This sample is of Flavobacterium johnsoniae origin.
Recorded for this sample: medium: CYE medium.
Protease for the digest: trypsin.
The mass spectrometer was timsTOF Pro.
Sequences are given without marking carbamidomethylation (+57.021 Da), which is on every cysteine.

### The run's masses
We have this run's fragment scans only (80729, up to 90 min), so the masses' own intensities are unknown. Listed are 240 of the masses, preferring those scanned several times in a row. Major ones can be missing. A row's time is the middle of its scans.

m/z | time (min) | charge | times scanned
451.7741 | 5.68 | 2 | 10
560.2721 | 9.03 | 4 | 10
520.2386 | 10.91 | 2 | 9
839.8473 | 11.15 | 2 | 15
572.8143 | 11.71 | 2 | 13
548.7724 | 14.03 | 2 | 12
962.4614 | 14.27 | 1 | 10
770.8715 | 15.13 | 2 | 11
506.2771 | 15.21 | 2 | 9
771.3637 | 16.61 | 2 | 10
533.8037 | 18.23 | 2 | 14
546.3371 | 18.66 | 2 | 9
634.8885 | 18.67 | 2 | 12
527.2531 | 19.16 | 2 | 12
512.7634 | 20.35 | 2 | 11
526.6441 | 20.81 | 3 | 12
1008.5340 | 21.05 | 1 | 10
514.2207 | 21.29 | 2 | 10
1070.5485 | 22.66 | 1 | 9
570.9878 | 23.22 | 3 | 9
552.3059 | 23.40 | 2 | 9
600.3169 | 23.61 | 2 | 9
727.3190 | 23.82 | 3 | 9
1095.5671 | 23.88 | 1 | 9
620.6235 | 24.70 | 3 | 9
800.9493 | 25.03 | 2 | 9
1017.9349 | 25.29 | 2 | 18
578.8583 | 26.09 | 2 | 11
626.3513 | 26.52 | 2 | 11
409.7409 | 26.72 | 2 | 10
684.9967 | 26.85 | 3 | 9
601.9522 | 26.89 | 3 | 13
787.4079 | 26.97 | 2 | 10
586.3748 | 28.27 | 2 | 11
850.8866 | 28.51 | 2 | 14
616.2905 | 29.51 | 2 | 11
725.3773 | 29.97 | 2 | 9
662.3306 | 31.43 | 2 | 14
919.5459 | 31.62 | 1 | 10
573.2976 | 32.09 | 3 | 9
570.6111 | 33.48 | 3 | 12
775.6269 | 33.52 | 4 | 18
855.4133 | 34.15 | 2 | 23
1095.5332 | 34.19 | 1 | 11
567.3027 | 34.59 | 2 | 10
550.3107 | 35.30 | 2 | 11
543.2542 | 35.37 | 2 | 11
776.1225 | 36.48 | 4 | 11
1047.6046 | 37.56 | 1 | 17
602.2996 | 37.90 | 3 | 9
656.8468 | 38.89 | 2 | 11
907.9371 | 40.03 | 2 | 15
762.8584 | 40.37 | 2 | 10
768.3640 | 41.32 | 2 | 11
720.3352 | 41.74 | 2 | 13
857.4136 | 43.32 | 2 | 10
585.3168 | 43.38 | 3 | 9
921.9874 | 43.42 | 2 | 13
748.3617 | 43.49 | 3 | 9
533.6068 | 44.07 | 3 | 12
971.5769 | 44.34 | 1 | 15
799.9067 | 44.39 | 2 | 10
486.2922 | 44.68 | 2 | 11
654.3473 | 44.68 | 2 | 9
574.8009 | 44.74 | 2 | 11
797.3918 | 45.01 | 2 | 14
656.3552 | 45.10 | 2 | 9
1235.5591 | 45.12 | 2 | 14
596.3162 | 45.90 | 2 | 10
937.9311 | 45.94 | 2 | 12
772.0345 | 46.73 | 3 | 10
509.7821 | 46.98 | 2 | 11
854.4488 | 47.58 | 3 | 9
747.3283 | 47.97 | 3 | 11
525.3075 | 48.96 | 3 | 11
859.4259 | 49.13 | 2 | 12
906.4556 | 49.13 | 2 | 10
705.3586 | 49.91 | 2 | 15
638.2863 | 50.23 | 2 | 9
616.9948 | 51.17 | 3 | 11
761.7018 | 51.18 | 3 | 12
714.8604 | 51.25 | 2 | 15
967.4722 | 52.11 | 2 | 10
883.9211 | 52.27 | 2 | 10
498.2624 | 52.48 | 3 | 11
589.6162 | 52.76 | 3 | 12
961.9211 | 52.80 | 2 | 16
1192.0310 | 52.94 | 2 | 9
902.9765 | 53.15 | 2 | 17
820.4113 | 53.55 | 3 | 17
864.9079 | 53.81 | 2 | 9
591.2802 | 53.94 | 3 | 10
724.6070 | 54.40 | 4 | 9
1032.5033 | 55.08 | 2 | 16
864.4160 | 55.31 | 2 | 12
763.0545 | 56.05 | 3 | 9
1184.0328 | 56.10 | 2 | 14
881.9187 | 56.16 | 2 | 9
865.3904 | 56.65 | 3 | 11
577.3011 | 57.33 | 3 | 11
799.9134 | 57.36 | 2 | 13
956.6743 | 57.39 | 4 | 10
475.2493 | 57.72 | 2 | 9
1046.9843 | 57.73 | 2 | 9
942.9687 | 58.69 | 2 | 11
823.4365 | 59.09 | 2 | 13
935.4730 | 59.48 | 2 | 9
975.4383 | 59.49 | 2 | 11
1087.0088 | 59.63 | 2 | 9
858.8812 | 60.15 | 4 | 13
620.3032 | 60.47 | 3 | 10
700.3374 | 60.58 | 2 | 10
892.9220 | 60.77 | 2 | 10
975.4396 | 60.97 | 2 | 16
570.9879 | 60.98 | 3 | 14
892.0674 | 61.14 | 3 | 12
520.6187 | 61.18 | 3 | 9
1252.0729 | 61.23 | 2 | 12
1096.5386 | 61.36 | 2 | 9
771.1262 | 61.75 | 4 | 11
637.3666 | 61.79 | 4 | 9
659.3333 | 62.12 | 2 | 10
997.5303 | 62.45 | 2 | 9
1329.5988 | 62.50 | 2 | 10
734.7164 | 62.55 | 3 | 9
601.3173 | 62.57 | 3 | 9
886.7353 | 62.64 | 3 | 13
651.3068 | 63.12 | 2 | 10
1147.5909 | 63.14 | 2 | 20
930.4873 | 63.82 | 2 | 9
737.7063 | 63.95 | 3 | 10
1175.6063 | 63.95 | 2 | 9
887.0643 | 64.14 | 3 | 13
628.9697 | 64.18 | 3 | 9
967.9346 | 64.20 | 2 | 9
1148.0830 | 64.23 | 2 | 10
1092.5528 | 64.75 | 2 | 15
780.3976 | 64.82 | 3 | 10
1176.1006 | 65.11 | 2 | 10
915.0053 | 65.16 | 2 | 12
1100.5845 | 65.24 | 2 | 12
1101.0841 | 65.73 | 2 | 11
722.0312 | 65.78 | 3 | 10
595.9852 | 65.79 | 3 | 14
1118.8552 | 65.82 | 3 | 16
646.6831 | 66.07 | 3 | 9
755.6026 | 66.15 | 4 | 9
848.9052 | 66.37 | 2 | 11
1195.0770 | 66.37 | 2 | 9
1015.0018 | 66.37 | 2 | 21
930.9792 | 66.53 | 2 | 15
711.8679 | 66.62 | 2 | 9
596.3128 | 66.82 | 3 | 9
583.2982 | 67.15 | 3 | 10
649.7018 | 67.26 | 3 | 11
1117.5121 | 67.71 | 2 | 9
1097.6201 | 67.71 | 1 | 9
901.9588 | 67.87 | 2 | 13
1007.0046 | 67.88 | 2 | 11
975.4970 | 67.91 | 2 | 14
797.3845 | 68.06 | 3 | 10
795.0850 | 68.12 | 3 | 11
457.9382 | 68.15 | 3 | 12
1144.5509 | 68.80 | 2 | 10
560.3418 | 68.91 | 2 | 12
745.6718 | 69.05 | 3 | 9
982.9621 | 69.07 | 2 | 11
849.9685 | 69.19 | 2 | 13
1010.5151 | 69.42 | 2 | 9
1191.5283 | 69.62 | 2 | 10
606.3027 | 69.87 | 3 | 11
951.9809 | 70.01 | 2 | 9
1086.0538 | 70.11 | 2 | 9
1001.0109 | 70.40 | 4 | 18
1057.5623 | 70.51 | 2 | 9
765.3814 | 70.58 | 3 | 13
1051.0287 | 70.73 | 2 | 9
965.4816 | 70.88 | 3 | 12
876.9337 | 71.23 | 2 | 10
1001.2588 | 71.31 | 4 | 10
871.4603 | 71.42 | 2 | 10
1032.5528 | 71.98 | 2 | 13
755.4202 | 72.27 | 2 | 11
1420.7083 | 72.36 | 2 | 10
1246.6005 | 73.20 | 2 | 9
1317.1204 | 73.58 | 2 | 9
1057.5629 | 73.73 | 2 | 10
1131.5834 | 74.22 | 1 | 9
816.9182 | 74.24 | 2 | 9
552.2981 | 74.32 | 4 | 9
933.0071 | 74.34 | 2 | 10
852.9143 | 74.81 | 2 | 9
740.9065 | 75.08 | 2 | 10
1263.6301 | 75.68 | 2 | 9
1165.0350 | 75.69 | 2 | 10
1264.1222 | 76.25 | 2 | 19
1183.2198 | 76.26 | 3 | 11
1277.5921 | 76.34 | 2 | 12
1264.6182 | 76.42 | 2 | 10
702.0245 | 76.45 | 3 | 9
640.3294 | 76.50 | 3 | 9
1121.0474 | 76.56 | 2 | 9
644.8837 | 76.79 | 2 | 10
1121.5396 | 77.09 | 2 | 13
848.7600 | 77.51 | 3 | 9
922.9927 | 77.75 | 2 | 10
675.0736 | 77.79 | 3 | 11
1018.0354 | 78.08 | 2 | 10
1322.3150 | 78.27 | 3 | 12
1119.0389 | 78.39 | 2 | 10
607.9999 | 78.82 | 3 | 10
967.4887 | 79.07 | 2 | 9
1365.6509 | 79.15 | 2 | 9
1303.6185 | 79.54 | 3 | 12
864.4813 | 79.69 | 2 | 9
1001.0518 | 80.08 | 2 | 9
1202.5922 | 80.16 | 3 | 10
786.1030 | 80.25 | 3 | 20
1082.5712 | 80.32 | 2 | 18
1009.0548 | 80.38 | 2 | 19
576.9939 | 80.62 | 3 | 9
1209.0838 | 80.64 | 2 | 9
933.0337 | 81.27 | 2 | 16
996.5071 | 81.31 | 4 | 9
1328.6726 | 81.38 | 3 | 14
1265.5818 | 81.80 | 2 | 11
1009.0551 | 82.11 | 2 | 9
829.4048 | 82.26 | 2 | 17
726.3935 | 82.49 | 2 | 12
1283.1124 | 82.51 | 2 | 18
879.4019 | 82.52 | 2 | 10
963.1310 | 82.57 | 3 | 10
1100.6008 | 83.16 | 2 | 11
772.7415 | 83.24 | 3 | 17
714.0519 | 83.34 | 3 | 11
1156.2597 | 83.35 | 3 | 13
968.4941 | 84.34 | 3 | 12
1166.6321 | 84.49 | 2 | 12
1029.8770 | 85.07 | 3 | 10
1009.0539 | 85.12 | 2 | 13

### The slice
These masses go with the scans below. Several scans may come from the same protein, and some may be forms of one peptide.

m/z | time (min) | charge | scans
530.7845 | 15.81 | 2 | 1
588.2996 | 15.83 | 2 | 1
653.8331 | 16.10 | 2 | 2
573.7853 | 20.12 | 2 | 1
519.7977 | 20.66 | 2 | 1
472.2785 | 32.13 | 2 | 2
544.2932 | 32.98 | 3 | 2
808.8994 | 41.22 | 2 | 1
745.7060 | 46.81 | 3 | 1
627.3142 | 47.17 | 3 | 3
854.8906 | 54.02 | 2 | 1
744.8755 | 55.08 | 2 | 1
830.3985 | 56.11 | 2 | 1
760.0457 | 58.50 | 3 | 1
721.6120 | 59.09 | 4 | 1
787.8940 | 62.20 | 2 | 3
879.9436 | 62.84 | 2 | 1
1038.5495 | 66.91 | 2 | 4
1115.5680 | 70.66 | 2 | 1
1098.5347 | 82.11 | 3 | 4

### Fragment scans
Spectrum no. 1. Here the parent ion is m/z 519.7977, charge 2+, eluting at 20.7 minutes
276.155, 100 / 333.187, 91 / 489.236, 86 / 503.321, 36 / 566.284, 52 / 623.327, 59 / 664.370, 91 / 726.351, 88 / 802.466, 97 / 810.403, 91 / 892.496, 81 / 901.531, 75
Peak assignments:
y2	276.16
b6	664.37
y7	802.47
b8	892.50
y8	901.53
ID: HVNSILVEK [0.99]
From: DUF3822 family protein (BKM63_21725, A0A1J7CER2)

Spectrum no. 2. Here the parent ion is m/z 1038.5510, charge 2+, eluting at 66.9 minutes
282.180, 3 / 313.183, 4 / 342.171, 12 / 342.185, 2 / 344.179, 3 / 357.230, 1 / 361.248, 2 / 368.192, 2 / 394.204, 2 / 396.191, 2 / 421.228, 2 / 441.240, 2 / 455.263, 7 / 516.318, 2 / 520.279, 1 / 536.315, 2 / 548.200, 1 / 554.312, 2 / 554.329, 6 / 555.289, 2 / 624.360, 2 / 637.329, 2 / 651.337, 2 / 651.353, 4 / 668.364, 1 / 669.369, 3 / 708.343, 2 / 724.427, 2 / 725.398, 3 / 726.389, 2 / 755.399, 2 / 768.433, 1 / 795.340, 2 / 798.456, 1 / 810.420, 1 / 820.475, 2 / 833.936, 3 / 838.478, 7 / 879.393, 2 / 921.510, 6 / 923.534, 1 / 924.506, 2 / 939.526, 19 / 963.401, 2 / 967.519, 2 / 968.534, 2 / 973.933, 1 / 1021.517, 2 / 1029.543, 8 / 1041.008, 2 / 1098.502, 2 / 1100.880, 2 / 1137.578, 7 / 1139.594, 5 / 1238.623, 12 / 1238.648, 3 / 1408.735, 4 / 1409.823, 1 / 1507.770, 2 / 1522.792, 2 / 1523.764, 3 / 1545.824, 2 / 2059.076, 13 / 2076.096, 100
Peak assignments:
b5	342.17
y3	361.25
b6	455.26
b7-H2O	536.32
b7	554.33
b8-NH3	651.35
b8	668.36
b9	725.40
y7	810.42
b10-H2O	820.48
b10	838.48
b11-H2O	921.51
b11	939.53
y19++	967.52
p-H2O++	1029.54
y10	1137.58
y11	1238.62
y13	1408.74
y14	1522.79
p	2076.10
ID: AAGAAIVNGLTPETNYTATLK [0.99]
From: Fibronectin, type III domain protein (Fjoh_0183, A5FNJ9)

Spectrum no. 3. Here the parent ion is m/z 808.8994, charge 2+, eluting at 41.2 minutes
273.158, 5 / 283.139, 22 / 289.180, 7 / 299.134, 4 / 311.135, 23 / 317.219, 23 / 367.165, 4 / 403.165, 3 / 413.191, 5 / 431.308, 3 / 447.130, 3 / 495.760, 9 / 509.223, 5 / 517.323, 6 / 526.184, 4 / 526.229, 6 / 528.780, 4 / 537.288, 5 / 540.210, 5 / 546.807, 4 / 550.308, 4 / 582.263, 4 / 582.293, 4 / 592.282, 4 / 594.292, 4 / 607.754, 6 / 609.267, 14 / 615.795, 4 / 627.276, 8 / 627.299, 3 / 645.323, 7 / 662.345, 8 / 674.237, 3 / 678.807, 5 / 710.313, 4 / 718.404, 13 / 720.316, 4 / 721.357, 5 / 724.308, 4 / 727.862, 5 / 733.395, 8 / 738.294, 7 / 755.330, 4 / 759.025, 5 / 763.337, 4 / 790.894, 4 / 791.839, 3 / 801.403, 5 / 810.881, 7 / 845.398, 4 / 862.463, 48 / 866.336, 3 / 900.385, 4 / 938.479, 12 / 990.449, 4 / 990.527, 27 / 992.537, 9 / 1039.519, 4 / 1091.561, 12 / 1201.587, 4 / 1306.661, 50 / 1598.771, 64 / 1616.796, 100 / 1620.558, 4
Peak assignments:
a2	283.14
b2	311.14
y3	317.22
y10++	495.76
b4	526.23
y11-H2O++	537.29
b5-H2O	609.27
b5	627.28
y13-NH3++	645.32
y7	718.40
b6	755.33
y9	862.46
y10	990.53
y11	1091.56
y13	1306.66
p	1616.80
ID: YFTNTQGSNSSIGLK [0.90]
From: SusC-like TonB-dependent receptor (Fjoh_1314, A5FKB8)

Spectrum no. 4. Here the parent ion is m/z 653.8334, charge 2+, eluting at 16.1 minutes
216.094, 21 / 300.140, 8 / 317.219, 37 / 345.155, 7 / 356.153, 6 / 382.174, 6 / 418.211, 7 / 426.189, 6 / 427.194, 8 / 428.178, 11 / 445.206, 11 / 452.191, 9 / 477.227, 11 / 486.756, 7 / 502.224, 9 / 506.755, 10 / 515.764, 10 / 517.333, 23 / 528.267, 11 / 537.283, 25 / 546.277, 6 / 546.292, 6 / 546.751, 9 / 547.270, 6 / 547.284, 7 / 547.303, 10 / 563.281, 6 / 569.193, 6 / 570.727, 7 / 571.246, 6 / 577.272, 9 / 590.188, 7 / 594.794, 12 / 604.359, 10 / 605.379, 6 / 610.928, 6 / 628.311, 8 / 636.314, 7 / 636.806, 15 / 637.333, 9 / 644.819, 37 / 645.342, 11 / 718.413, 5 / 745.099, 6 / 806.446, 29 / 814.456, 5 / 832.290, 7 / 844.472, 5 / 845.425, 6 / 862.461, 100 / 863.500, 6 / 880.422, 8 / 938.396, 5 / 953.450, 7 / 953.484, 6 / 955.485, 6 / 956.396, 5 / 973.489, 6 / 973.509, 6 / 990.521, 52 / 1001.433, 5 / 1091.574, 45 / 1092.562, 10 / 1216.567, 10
Relative to scan 3, the neutral mass is about 310.13 Da lighter. The peaks in common include that scan's y3, y7, y9, y10 and y11. Moved by the same mass: scan 3's b4 to 216.09 (b2 here), b6 to 445.21 (b4 here).
Peak assignments:
b2	216.09
y3	317.22
b4-H2O	427.19
b4-NH3	428.18
b4	445.21
y10-H2O++	486.76
b5	502.22
y5	517.33
y11-H2O++	537.28
y11++	546.29
b6-H2O	571.25
y12-NH3++	594.79
y6	604.36
p-H2O++	644.82
y7	718.41
y9-NH3	845.43
y9	862.46
y10-NH3	973.49
y10	990.52
y11	1091.57
ID: TNTQGSNSSIGLK [0.99]
From: SusC-like TonB-dependent receptor (Fjoh_1314, A5FKB8)

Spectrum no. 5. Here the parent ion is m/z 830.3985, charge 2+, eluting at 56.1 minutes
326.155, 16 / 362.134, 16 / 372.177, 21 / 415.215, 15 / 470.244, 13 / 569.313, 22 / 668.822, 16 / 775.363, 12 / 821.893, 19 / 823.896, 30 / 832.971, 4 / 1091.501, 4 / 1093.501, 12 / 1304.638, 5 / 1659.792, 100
Peak assignments:
y3	415.22
b4	470.24
b5	569.31
p-NH3++	821.89
y9	1091.50
p	1659.79
ID: CPIVVSETMVEHMK [0.60]
From: alanine dehydrogenase (SAMN05444388_11076, A0A1M6TTI4), if the peptide is right

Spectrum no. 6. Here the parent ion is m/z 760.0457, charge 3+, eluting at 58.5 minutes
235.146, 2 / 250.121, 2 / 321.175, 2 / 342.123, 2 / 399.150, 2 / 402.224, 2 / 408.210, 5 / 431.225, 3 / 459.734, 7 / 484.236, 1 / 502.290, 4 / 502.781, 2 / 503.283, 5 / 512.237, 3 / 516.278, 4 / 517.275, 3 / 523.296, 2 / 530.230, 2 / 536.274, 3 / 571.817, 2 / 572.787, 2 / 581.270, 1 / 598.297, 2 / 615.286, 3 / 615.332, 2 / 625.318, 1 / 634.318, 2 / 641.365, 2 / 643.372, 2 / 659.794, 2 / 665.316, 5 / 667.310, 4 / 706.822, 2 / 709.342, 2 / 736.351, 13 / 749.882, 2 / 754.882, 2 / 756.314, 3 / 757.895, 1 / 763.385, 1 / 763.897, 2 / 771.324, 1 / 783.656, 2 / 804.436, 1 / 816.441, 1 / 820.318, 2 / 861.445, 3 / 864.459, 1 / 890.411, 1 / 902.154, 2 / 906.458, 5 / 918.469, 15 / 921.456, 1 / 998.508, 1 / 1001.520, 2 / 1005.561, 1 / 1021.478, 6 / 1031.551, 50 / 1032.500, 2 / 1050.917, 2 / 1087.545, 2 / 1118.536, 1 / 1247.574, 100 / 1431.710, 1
Peak assignments:
a2	250.12
y3	321.18
int(PEDG)	399.15
y4	408.21
b7++	431.23
b8++	459.73
int(PEDGI)	512.24
b9++	516.28
y5	536.27
y12-H2O++	615.29
b5-H2O	615.33
y6	665.32
y14++	709.34
y7	736.35
b14-NH3++	763.39
b7	861.45
y9	906.46
b8	918.47
y10	1021.48
b9	1031.55
y12	1247.57
ID: NYNKLDIGIPEDGIAEQSSSK [0.99]
From: SusC-like TonB-dependent receptor (Fjoh_1314, A5FKB8)

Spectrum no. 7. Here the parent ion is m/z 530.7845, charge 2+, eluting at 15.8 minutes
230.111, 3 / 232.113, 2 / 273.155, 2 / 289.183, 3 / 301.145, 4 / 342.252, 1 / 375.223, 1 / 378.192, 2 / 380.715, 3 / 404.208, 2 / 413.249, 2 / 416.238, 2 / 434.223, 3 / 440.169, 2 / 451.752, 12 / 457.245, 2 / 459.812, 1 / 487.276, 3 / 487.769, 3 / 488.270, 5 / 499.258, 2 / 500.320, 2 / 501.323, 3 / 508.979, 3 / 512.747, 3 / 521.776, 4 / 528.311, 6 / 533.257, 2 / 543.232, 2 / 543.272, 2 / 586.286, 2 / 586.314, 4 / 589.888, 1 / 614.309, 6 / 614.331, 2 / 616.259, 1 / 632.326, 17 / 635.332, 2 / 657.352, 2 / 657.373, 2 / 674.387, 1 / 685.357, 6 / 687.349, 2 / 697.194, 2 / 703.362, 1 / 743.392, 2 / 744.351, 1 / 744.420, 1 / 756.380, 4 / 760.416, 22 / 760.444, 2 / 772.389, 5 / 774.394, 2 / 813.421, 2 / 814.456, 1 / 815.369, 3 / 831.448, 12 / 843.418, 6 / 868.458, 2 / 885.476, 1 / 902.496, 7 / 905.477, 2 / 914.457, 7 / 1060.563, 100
Peak assignments:
b3	230.11
a4	273.16
y3	289.18
b4	301.15
y7++	380.72
y4	404.21
y8++	416.24
y9++	451.75
y10++	487.28
a6	500.32
p-H2O++	521.78
b6	528.31
y5	533.26
y6-H2O	614.31
y6	632.33
b7	657.35
y7-NH3	743.39
y7	760.42
b8	772.39
y8	831.45
b9	843.42
y9-NH3	885.48
y9	902.50
b10	914.46
p	1060.56
ID: SAAAKVEDAAK [0.99]
From: Lipoprotein (BKM63_09630, A0A1J7BT76)

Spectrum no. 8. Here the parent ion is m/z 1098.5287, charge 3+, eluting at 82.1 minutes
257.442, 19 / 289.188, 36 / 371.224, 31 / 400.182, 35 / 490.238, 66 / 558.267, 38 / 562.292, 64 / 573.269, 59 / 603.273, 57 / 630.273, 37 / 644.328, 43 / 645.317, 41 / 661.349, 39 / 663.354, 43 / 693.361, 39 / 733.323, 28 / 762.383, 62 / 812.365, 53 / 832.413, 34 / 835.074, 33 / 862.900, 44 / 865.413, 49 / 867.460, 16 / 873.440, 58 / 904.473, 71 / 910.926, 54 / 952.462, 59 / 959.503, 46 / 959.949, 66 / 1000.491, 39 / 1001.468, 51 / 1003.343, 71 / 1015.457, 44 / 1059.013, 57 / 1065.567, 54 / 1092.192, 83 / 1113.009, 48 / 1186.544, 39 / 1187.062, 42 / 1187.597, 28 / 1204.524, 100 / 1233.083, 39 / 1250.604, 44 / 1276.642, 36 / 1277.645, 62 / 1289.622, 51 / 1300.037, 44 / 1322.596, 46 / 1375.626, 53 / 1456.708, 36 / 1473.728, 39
Peak assignments:
y3	289.19
b5	400.18
y6	562.29
b7	630.27
y7-NH3	644.33
y7	661.35
b9-H2O	812.37
y10	904.47
b13-H2O	1186.54
b13	1204.52
y14	1276.64
b16	1473.73
ID: ADAAATETVDSTAVAVDSAATVVDSAAATVDSAAAK [0.90]
From: Lipoprotein (BKM63_09630, A0A1J7BT76)

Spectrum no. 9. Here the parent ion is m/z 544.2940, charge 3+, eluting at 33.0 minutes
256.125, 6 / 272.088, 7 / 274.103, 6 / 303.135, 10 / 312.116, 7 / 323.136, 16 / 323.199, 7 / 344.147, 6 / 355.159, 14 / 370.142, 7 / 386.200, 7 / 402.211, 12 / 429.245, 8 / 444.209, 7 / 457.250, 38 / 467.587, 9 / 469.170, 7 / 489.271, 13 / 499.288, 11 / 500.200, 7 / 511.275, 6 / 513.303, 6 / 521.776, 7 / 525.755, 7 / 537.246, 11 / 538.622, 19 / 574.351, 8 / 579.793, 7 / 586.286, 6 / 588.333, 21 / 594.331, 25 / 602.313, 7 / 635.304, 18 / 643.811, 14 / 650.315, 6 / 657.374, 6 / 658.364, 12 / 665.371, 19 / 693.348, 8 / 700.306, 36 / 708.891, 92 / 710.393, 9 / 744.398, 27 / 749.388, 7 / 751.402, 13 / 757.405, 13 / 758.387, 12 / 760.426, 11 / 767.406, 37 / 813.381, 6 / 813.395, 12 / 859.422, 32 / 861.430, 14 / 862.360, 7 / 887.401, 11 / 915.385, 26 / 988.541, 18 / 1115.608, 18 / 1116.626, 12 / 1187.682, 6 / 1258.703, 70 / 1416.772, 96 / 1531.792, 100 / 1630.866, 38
Peak assignments:
int(DSA)	274.10
y6++	323.20
int(VED)	344.15
b4-H2O	355.16
int(DAAK)	386.20
b5	444.21
p-NH3+++	538.62
y5	574.35
y11++	594.33
y13++	665.37
b14++	693.35
y14++	708.89
y15-H2O++	757.41
y7	760.43
y9	988.54
y10	1116.63
y11	1187.68
y12	1258.70
y14	1416.77
y15	1531.79
p	1630.87
ID: VDSAAAKVEDAAKEVK [0.99]
From: Lipoprotein (BKM63_09630, A0A1J7BT76)

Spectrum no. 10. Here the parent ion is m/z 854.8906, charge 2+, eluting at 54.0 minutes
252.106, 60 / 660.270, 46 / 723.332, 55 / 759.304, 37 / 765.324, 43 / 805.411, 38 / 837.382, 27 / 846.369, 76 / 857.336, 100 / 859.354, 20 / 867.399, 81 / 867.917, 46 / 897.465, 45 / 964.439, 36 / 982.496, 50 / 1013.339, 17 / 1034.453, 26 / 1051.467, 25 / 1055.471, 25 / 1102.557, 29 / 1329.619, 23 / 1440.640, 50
Peak assignments:
b2	252.11
y5	723.33
b6	759.30
y7	837.38
p-NH3++	846.37
y12-NH3	1440.64
ID: NHETYNIGGFNEWK [0.90]
From: dTDP-glucose 4,6-dehydratase (Fjoh_0354, A5FN32)

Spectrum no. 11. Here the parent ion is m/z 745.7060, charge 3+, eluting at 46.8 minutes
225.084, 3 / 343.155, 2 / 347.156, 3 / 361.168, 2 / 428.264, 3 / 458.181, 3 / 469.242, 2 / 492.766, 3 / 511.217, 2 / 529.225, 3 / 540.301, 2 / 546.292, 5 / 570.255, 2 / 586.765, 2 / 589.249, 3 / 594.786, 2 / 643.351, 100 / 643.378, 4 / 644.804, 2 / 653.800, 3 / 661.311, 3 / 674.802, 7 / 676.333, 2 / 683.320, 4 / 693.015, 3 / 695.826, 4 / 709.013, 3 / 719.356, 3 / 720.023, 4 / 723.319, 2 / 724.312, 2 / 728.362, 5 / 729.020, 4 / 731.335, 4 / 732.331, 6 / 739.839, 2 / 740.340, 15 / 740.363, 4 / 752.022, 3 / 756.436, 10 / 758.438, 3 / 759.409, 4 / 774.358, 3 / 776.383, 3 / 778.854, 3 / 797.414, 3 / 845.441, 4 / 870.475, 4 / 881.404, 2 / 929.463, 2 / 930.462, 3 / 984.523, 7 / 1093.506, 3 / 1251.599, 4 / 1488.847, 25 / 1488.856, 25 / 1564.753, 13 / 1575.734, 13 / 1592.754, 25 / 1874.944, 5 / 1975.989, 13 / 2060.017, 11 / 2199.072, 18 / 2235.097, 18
Peak assignments:
b4	361.17
b5-H2O	458.18
int(PNGSL)	469.24
y9++	492.77
b6-H2O	529.23
y10-H2O++	540.30
y5	546.29
y6	643.35
b13-NH3++	674.80
b13++	683.32
y19+++	693.02
b14-H2O++	731.34
b14++	740.34
y7	756.44
y13++	759.41
y8	870.48
y17-NH3++	929.46
y9	984.52
b12	1251.60
a15	1564.75
b15-NH3	1575.73
b15	1592.75
y17	1874.94
y18	1975.99
y19-NH3	2060.02
p	2235.10
ID: GTTTDANGKYELNNLPNGSLR [0.90]
From: SusC-like TonB-dependent receptor (Fjoh_1314, A5FKB8)

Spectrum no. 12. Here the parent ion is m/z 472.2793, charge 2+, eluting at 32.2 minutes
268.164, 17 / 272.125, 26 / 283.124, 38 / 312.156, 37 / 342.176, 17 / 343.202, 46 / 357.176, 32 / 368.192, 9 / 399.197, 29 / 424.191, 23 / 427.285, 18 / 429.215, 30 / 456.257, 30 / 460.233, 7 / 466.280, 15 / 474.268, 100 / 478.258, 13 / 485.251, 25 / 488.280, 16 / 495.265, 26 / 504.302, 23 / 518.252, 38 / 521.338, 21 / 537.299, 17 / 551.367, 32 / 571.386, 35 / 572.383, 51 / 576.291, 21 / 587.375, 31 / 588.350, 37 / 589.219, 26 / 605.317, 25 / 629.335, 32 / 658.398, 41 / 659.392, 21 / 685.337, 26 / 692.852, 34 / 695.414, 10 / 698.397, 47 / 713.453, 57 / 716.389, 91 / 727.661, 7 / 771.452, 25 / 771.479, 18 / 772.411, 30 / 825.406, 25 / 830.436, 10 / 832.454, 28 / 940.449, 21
Peak assignments:
b3-H2O	268.16
b4	343.20
y5	488.28
y7	658.40
b8	698.40
y8	771.48
ID: TAIGLGANVK [0.70]
From: alanine dehydrogenase (SAMN05444388_11076, A0A1M6TTI4), if the peptide is right

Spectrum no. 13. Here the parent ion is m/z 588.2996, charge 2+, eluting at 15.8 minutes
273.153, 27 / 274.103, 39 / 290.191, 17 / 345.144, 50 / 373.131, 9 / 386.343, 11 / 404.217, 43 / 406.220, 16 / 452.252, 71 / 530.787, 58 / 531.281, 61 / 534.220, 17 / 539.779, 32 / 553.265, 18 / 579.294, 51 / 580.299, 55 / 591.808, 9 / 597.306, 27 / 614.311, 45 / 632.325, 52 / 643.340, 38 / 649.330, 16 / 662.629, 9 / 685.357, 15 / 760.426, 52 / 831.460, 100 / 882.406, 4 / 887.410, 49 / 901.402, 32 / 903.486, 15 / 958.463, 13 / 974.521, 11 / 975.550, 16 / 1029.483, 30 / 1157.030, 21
Against scan 7, the neutral mass is about 115.03 Da heavier. Shared peaks include that scan's y4, y6, y7 and y8. Shifted by that mass: scan 7's b3 to 345.14 (b4 here), b6 to 643.34 (b7 here), b8 to 887.41 (b9 here), b9 to 958.46 (b10 here), b10 to 1029.48 (b11 here).
Peak assignments:
b3	274.10
b4	345.14
y4	404.22
y11++	530.79
p-H2O++	579.29
y6-H2O	614.31
y6	632.33
b7	643.34
y7	760.43
y8	831.46
b9	887.41
b10	958.46
b11	1029.48
ID: DSAAAKVEDAAK [0.99]
From: Lipoprotein (BKM63_09630, A0A1J7BT76)

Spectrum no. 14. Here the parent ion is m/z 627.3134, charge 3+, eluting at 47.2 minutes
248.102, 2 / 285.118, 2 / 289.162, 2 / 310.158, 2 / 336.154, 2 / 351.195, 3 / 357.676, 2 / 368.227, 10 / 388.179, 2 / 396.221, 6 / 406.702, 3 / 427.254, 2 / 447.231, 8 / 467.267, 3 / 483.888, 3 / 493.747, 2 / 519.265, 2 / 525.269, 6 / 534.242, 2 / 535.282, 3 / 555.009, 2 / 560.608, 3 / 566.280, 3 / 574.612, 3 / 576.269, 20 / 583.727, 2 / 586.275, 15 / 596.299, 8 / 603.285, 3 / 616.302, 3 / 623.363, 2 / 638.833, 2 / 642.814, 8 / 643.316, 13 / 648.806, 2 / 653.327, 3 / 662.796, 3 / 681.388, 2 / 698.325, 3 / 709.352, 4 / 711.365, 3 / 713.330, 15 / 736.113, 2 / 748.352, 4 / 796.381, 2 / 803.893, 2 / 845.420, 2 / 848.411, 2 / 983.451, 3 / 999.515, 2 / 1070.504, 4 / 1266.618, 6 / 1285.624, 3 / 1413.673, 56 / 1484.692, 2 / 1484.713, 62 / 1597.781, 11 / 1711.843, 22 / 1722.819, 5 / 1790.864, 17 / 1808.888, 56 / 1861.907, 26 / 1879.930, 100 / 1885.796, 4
Peak assignments:
y2	289.16
a4	368.23
b4	396.22
y7++	406.70
int(LAEL)	427.25
y4	447.23
b5	467.27
int(PNLAE)	525.27
y5	576.27
y11++	586.28
b6	596.30
y12++	642.81
y12++ M+1	643.32
y13-H2O++	698.33
y6	713.33
b16++	796.38
y9	983.45
y10	1070.50
y12-H2O	1266.62
y13	1413.67
y14	1484.71
y15	1597.78
y16	1711.84
y17-H2O	1790.86
y17	1808.89
p	1879.93
ID: APNLAELTSNGVHEGTNR [0.99]
From: SusC-like TonB-dependent receptor (Fjoh_1314, A5FKB8)

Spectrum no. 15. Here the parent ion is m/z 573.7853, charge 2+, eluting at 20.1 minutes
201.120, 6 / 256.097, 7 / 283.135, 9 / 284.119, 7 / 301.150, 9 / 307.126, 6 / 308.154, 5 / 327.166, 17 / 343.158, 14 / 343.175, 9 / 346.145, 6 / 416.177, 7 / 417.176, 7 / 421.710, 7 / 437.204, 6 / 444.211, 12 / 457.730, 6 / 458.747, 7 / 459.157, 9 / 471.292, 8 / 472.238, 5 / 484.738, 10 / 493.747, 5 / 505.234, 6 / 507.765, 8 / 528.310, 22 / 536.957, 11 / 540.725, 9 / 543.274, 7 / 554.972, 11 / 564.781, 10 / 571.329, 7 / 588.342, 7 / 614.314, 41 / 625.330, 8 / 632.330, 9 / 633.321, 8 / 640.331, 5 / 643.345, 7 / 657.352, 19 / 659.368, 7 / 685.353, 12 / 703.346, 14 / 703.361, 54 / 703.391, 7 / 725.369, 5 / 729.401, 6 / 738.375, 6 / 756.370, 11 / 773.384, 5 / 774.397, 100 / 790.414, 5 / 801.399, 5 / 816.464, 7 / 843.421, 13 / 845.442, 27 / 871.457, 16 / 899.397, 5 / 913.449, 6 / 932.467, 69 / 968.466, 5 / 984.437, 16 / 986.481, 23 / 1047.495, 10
Compared with scan 9, the neutral mass is about 484.30 Da lighter. Recurring here: that scan's b5. Shifted by that mass: that scan's y10 to 632.33 (y6 here), y11 to 703.36 (y7 here), y12 to 774.40 (y8 here), y14 to 932.47 (y10 here), y15 to 1047.50 (y11 here).
Peak assignments:
int(SAAA)	301.15
y6-NH3++	308.15
y7-H2O++	343.18
b5	444.21
y10-H2O++	457.73
b10-H2O++	484.74
b10++	493.75
p-H2O++	564.78
y6-H2O	614.31
b7-H2O	625.33
y6	632.33
b7	643.35
y7-H2O	685.35
y7	703.36
y8	774.40
y9	845.44
b9	871.46
y10	932.47
b10-H2O	968.47
b10	986.48
y11	1047.50
ID: VDSAAAKVEDAA [0.99]
From: Lipoprotein (BKM63_09630, A0A1J7BT76)

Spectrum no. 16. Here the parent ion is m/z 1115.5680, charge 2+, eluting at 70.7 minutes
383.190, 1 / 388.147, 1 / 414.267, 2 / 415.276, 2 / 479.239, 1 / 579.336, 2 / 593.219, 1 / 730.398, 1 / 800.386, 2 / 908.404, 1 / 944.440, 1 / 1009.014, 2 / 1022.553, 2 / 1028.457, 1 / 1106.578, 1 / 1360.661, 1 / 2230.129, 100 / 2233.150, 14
Peak assignments:
y4	414.27
b9	1022.55
p-H2O++	1106.58
p	2230.13
ID: ITALAFEYIKDEDGSYPAVK [0.60]
From: alanine dehydrogenase (SAMN05444388_11076, A0A1M6TTI4), if the peptide is right

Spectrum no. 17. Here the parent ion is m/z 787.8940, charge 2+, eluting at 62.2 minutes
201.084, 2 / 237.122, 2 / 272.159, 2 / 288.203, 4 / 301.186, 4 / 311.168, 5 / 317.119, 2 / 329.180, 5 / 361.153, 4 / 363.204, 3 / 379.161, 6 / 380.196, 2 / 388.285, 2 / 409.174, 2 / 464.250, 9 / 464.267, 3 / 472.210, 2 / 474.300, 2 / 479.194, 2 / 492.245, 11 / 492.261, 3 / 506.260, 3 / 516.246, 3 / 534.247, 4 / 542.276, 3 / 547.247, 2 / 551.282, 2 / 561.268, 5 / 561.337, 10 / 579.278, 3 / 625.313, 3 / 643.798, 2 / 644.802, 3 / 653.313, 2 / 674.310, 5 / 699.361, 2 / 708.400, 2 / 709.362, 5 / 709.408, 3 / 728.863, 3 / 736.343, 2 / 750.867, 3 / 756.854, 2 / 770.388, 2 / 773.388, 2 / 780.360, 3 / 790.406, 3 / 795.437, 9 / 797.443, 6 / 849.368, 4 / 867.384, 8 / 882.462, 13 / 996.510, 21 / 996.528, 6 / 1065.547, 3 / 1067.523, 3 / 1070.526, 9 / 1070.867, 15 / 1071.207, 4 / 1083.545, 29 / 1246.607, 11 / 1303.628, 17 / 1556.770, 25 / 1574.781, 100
Peak assignments:
b3	272.16
y2	288.20
a4	301.19
b4-H2O	311.17
b4	329.18
int(SSFS)	409.17
a5	464.25
y4	474.30
b5	492.25
y10++	542.28
a6	551.28
b6-H2O	561.27
y5	561.34
b6	579.28
y12-NH3++	643.80
y6	708.40
y14-NH3++	728.86
b8	780.36
y7	795.44
b9-H2O	849.37
b9	867.38
y8	882.46
y9	996.51
y10	1083.55
y11	1246.61
y12	1303.63
p	1574.78
ID: TGIGYSNSSFSSVLR [0.99]
From: SusC-like TonB-dependent receptor (Fjoh_1314, A5FKB8)

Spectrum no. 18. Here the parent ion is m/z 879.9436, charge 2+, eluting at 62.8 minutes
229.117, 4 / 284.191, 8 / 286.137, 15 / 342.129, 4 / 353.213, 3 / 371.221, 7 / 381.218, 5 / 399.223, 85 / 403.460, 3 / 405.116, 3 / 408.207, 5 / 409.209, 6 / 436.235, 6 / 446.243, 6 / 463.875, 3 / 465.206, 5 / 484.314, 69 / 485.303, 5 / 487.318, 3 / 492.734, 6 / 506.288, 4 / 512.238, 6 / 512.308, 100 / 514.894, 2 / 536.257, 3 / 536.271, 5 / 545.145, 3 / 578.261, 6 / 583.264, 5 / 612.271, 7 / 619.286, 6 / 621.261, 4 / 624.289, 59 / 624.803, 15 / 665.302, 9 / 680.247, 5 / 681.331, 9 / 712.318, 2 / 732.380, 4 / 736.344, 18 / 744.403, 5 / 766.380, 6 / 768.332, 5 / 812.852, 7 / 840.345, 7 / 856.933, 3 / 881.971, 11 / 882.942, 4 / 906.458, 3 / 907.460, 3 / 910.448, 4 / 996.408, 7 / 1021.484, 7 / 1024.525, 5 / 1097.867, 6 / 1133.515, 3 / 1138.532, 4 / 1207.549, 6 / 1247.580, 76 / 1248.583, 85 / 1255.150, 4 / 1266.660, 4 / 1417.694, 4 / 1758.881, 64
Compared with scan 6, this peptide measures about 519.24 Da lighter. Recurring here: scan 6's y4, y5, y6, y7, y9, y10 and y12. Shifted by that mass: scan 6's b8 to 399.22 (b4 here), b9 to 512.31 (b5 here).
Peak assignments:
b2	229.12
int(PED)	342.13
b4-H2O	381.22
b4	399.22
y4	408.21
a5	484.31
int(PEDGI)	512.24
b5	512.31
y5	536.27
y12++	624.29
y6	665.30
y7	736.34
y9	906.46
b9	910.45
y10	1021.48
y11-NH3	1133.52
y12	1247.58
y12 M+1	1248.58
y14	1417.69
p	1758.88
ID: LDIGIPEDGIAEQSSSK [0.99]
From: SusC-like TonB-dependent receptor (Fjoh_1314, A5FKB8)

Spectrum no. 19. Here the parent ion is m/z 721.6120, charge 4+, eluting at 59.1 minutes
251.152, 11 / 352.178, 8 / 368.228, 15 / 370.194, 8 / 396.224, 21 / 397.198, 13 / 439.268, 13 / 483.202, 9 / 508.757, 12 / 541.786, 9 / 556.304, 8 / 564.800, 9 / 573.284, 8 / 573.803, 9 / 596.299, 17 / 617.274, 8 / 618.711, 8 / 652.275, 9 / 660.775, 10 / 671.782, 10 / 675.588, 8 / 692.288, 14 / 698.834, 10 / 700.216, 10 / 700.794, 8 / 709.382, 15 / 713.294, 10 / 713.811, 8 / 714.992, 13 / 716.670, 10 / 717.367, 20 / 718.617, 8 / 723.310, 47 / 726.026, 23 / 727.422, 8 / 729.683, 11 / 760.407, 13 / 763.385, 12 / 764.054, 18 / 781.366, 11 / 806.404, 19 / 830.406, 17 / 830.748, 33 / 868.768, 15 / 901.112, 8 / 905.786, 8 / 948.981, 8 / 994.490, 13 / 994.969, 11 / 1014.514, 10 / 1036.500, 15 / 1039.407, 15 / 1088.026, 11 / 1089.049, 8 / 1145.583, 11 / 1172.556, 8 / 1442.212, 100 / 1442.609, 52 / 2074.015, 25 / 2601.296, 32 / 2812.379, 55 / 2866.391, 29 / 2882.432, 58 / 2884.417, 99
Against scan 14, the neutral mass is about 1003.50 Da heavier. Shared peaks include scan 14's b4 and b6. Shifted by that mass, divided by the ion's charge: that scan's y10 to 2074.02 (y19 here), y11++ to 1088.03 (y20++ here), y15 to 2601.30 (y24 here), y17 to 2812.38 (y26 here).
Peak assignments:
a4	368.23
b4	396.22
b6	596.30
b7	709.38
b14++	717.37
y21+++	763.39
y22+++	806.40
y25+++	905.79
b10-NH3	994.49
y20++	1088.03
p++	1442.21
y19	2074.02
y24	2601.30
y26	2812.38
ID: APNLAELTSNGVHEGTNRYEIGNADLK [0.90]
From: SusC-like TonB-dependent receptor (Fjoh_1314, A5FKB8) (or a close relative)

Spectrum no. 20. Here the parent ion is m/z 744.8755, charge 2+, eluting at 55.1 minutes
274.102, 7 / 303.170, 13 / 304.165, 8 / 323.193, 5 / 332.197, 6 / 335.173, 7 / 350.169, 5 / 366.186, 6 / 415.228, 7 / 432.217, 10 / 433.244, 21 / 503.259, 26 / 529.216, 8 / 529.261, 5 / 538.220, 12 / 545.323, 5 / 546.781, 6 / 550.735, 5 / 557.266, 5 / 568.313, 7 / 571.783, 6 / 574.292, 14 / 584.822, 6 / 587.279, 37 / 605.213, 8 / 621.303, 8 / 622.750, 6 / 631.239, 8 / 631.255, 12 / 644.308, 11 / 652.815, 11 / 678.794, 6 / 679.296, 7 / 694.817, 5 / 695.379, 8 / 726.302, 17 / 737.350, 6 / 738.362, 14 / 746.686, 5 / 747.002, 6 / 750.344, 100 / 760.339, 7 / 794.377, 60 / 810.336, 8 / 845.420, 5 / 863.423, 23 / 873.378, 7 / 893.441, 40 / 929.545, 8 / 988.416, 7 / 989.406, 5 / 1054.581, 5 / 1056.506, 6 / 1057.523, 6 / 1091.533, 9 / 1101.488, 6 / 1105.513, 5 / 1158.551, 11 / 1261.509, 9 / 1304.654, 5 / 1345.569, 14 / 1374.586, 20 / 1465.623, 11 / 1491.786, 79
Peak assignments:
b3	332.20
b4-H2O	415.23
b4	433.24
y4	503.26
y5-NH3	557.27
y5	574.29
y11-NH3++	644.31
y11++	652.82
b6	695.38
y6	737.35
y7	794.38
y8	893.44
y9	1056.51
ID: IAFTYVGYANQNK [0.99]
From: SusC-like TonB-dependent receptor (Fjoh_1314, A5FKB8)

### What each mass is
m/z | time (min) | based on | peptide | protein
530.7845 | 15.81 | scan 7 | SAAAKVEDAAK | Lipoprotein (A0A1J7BT76)
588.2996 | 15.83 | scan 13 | DSAAAKVEDAAK | Lipoprotein (A0A1J7BT76)
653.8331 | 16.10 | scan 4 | TNTQGSNSSIGLK | SusC-like TonB-dependent receptor (A5FKB8)
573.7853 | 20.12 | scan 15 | VDSAAAKVEDAA | Lipoprotein (A0A1J7BT76)
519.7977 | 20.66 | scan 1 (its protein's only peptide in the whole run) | HVNSILVEK | DUF3822 family protein (A0A1J7CER2) (rests on one peptide)
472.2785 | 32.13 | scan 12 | TAIGLGANVK (uncertain) | alanine dehydrogenase (A0A1M6TTI4), if the peptide is right
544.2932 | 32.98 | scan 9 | VDSAAAKVEDAAKEVK | Lipoprotein (A0A1J7BT76)
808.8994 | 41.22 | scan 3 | YFTNTQGSNSSIGLK | SusC-like TonB-dependent receptor (A5FKB8)
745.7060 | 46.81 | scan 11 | GTTTDANGKYELNNLPNGSLR | SusC-like TonB-dependent receptor (A5FKB8)
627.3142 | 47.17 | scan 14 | APNLAELTSNGVHEGTNR | SusC-like TonB-dependent receptor (A5FKB8)
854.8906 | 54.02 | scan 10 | NHETYNIGGFNEWK | dTDP-glucose 4,6-dehydratase (A5FN32)
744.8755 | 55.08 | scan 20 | IAFTYVGYANQNK | SusC-like TonB-dependent receptor (A5FKB8)
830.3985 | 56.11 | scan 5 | CPIVVSETMVEHMK (uncertain) | alanine dehydrogenase (A0A1M6TTI4), if the peptide is right
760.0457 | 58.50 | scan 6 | NYNKLDIGIPEDGIAEQSSSK | SusC-like TonB-dependent receptor (A5FKB8)
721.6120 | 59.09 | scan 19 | APNLAELTSNGVHEGTNRYEIGNADLK | SusC-like TonB-dependent receptor (A5FKB8) (or a close relative)
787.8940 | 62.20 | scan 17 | TGIGYSNSSFSSVLR | SusC-like TonB-dependent receptor (A5FKB8)
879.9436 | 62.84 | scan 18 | LDIGIPEDGIAEQSSSK | SusC-like TonB-dependent receptor (A5FKB8)
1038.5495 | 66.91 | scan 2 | AAGAAIVNGLTPETNYTATLK | Fibronectin, type III domain protein (A5FNJ9)
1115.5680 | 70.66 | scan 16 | ITALAFEYIKDEDGSYPAVK (uncertain) | alanine dehydrogenase (A0A1M6TTI4), if the peptide is right
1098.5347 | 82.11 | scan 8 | ADAAATETVDSTAVAVDSAATVVDSAAATVDSAAAK | Lipoprotein (A0A1J7BT76)

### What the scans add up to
- Scans 3, 4, 6, 11, 14, 17, 18, 19 and 20: 9 peptides of SusC-like TonB-dependent receptor (Fjoh_1314, A5FKB8). These scans cover residues 47-80, 241-255, 295-309, 311-331 and 507-533 of its 735 residues. 1 of the peptides could also come from a close relative.
- Scans 7, 8, 9, 13 and 15: 5 peptides of Lipoprotein (BKM63_09630, A0A1J7BT76). These scans cover residues 22-73 of its 74 residues.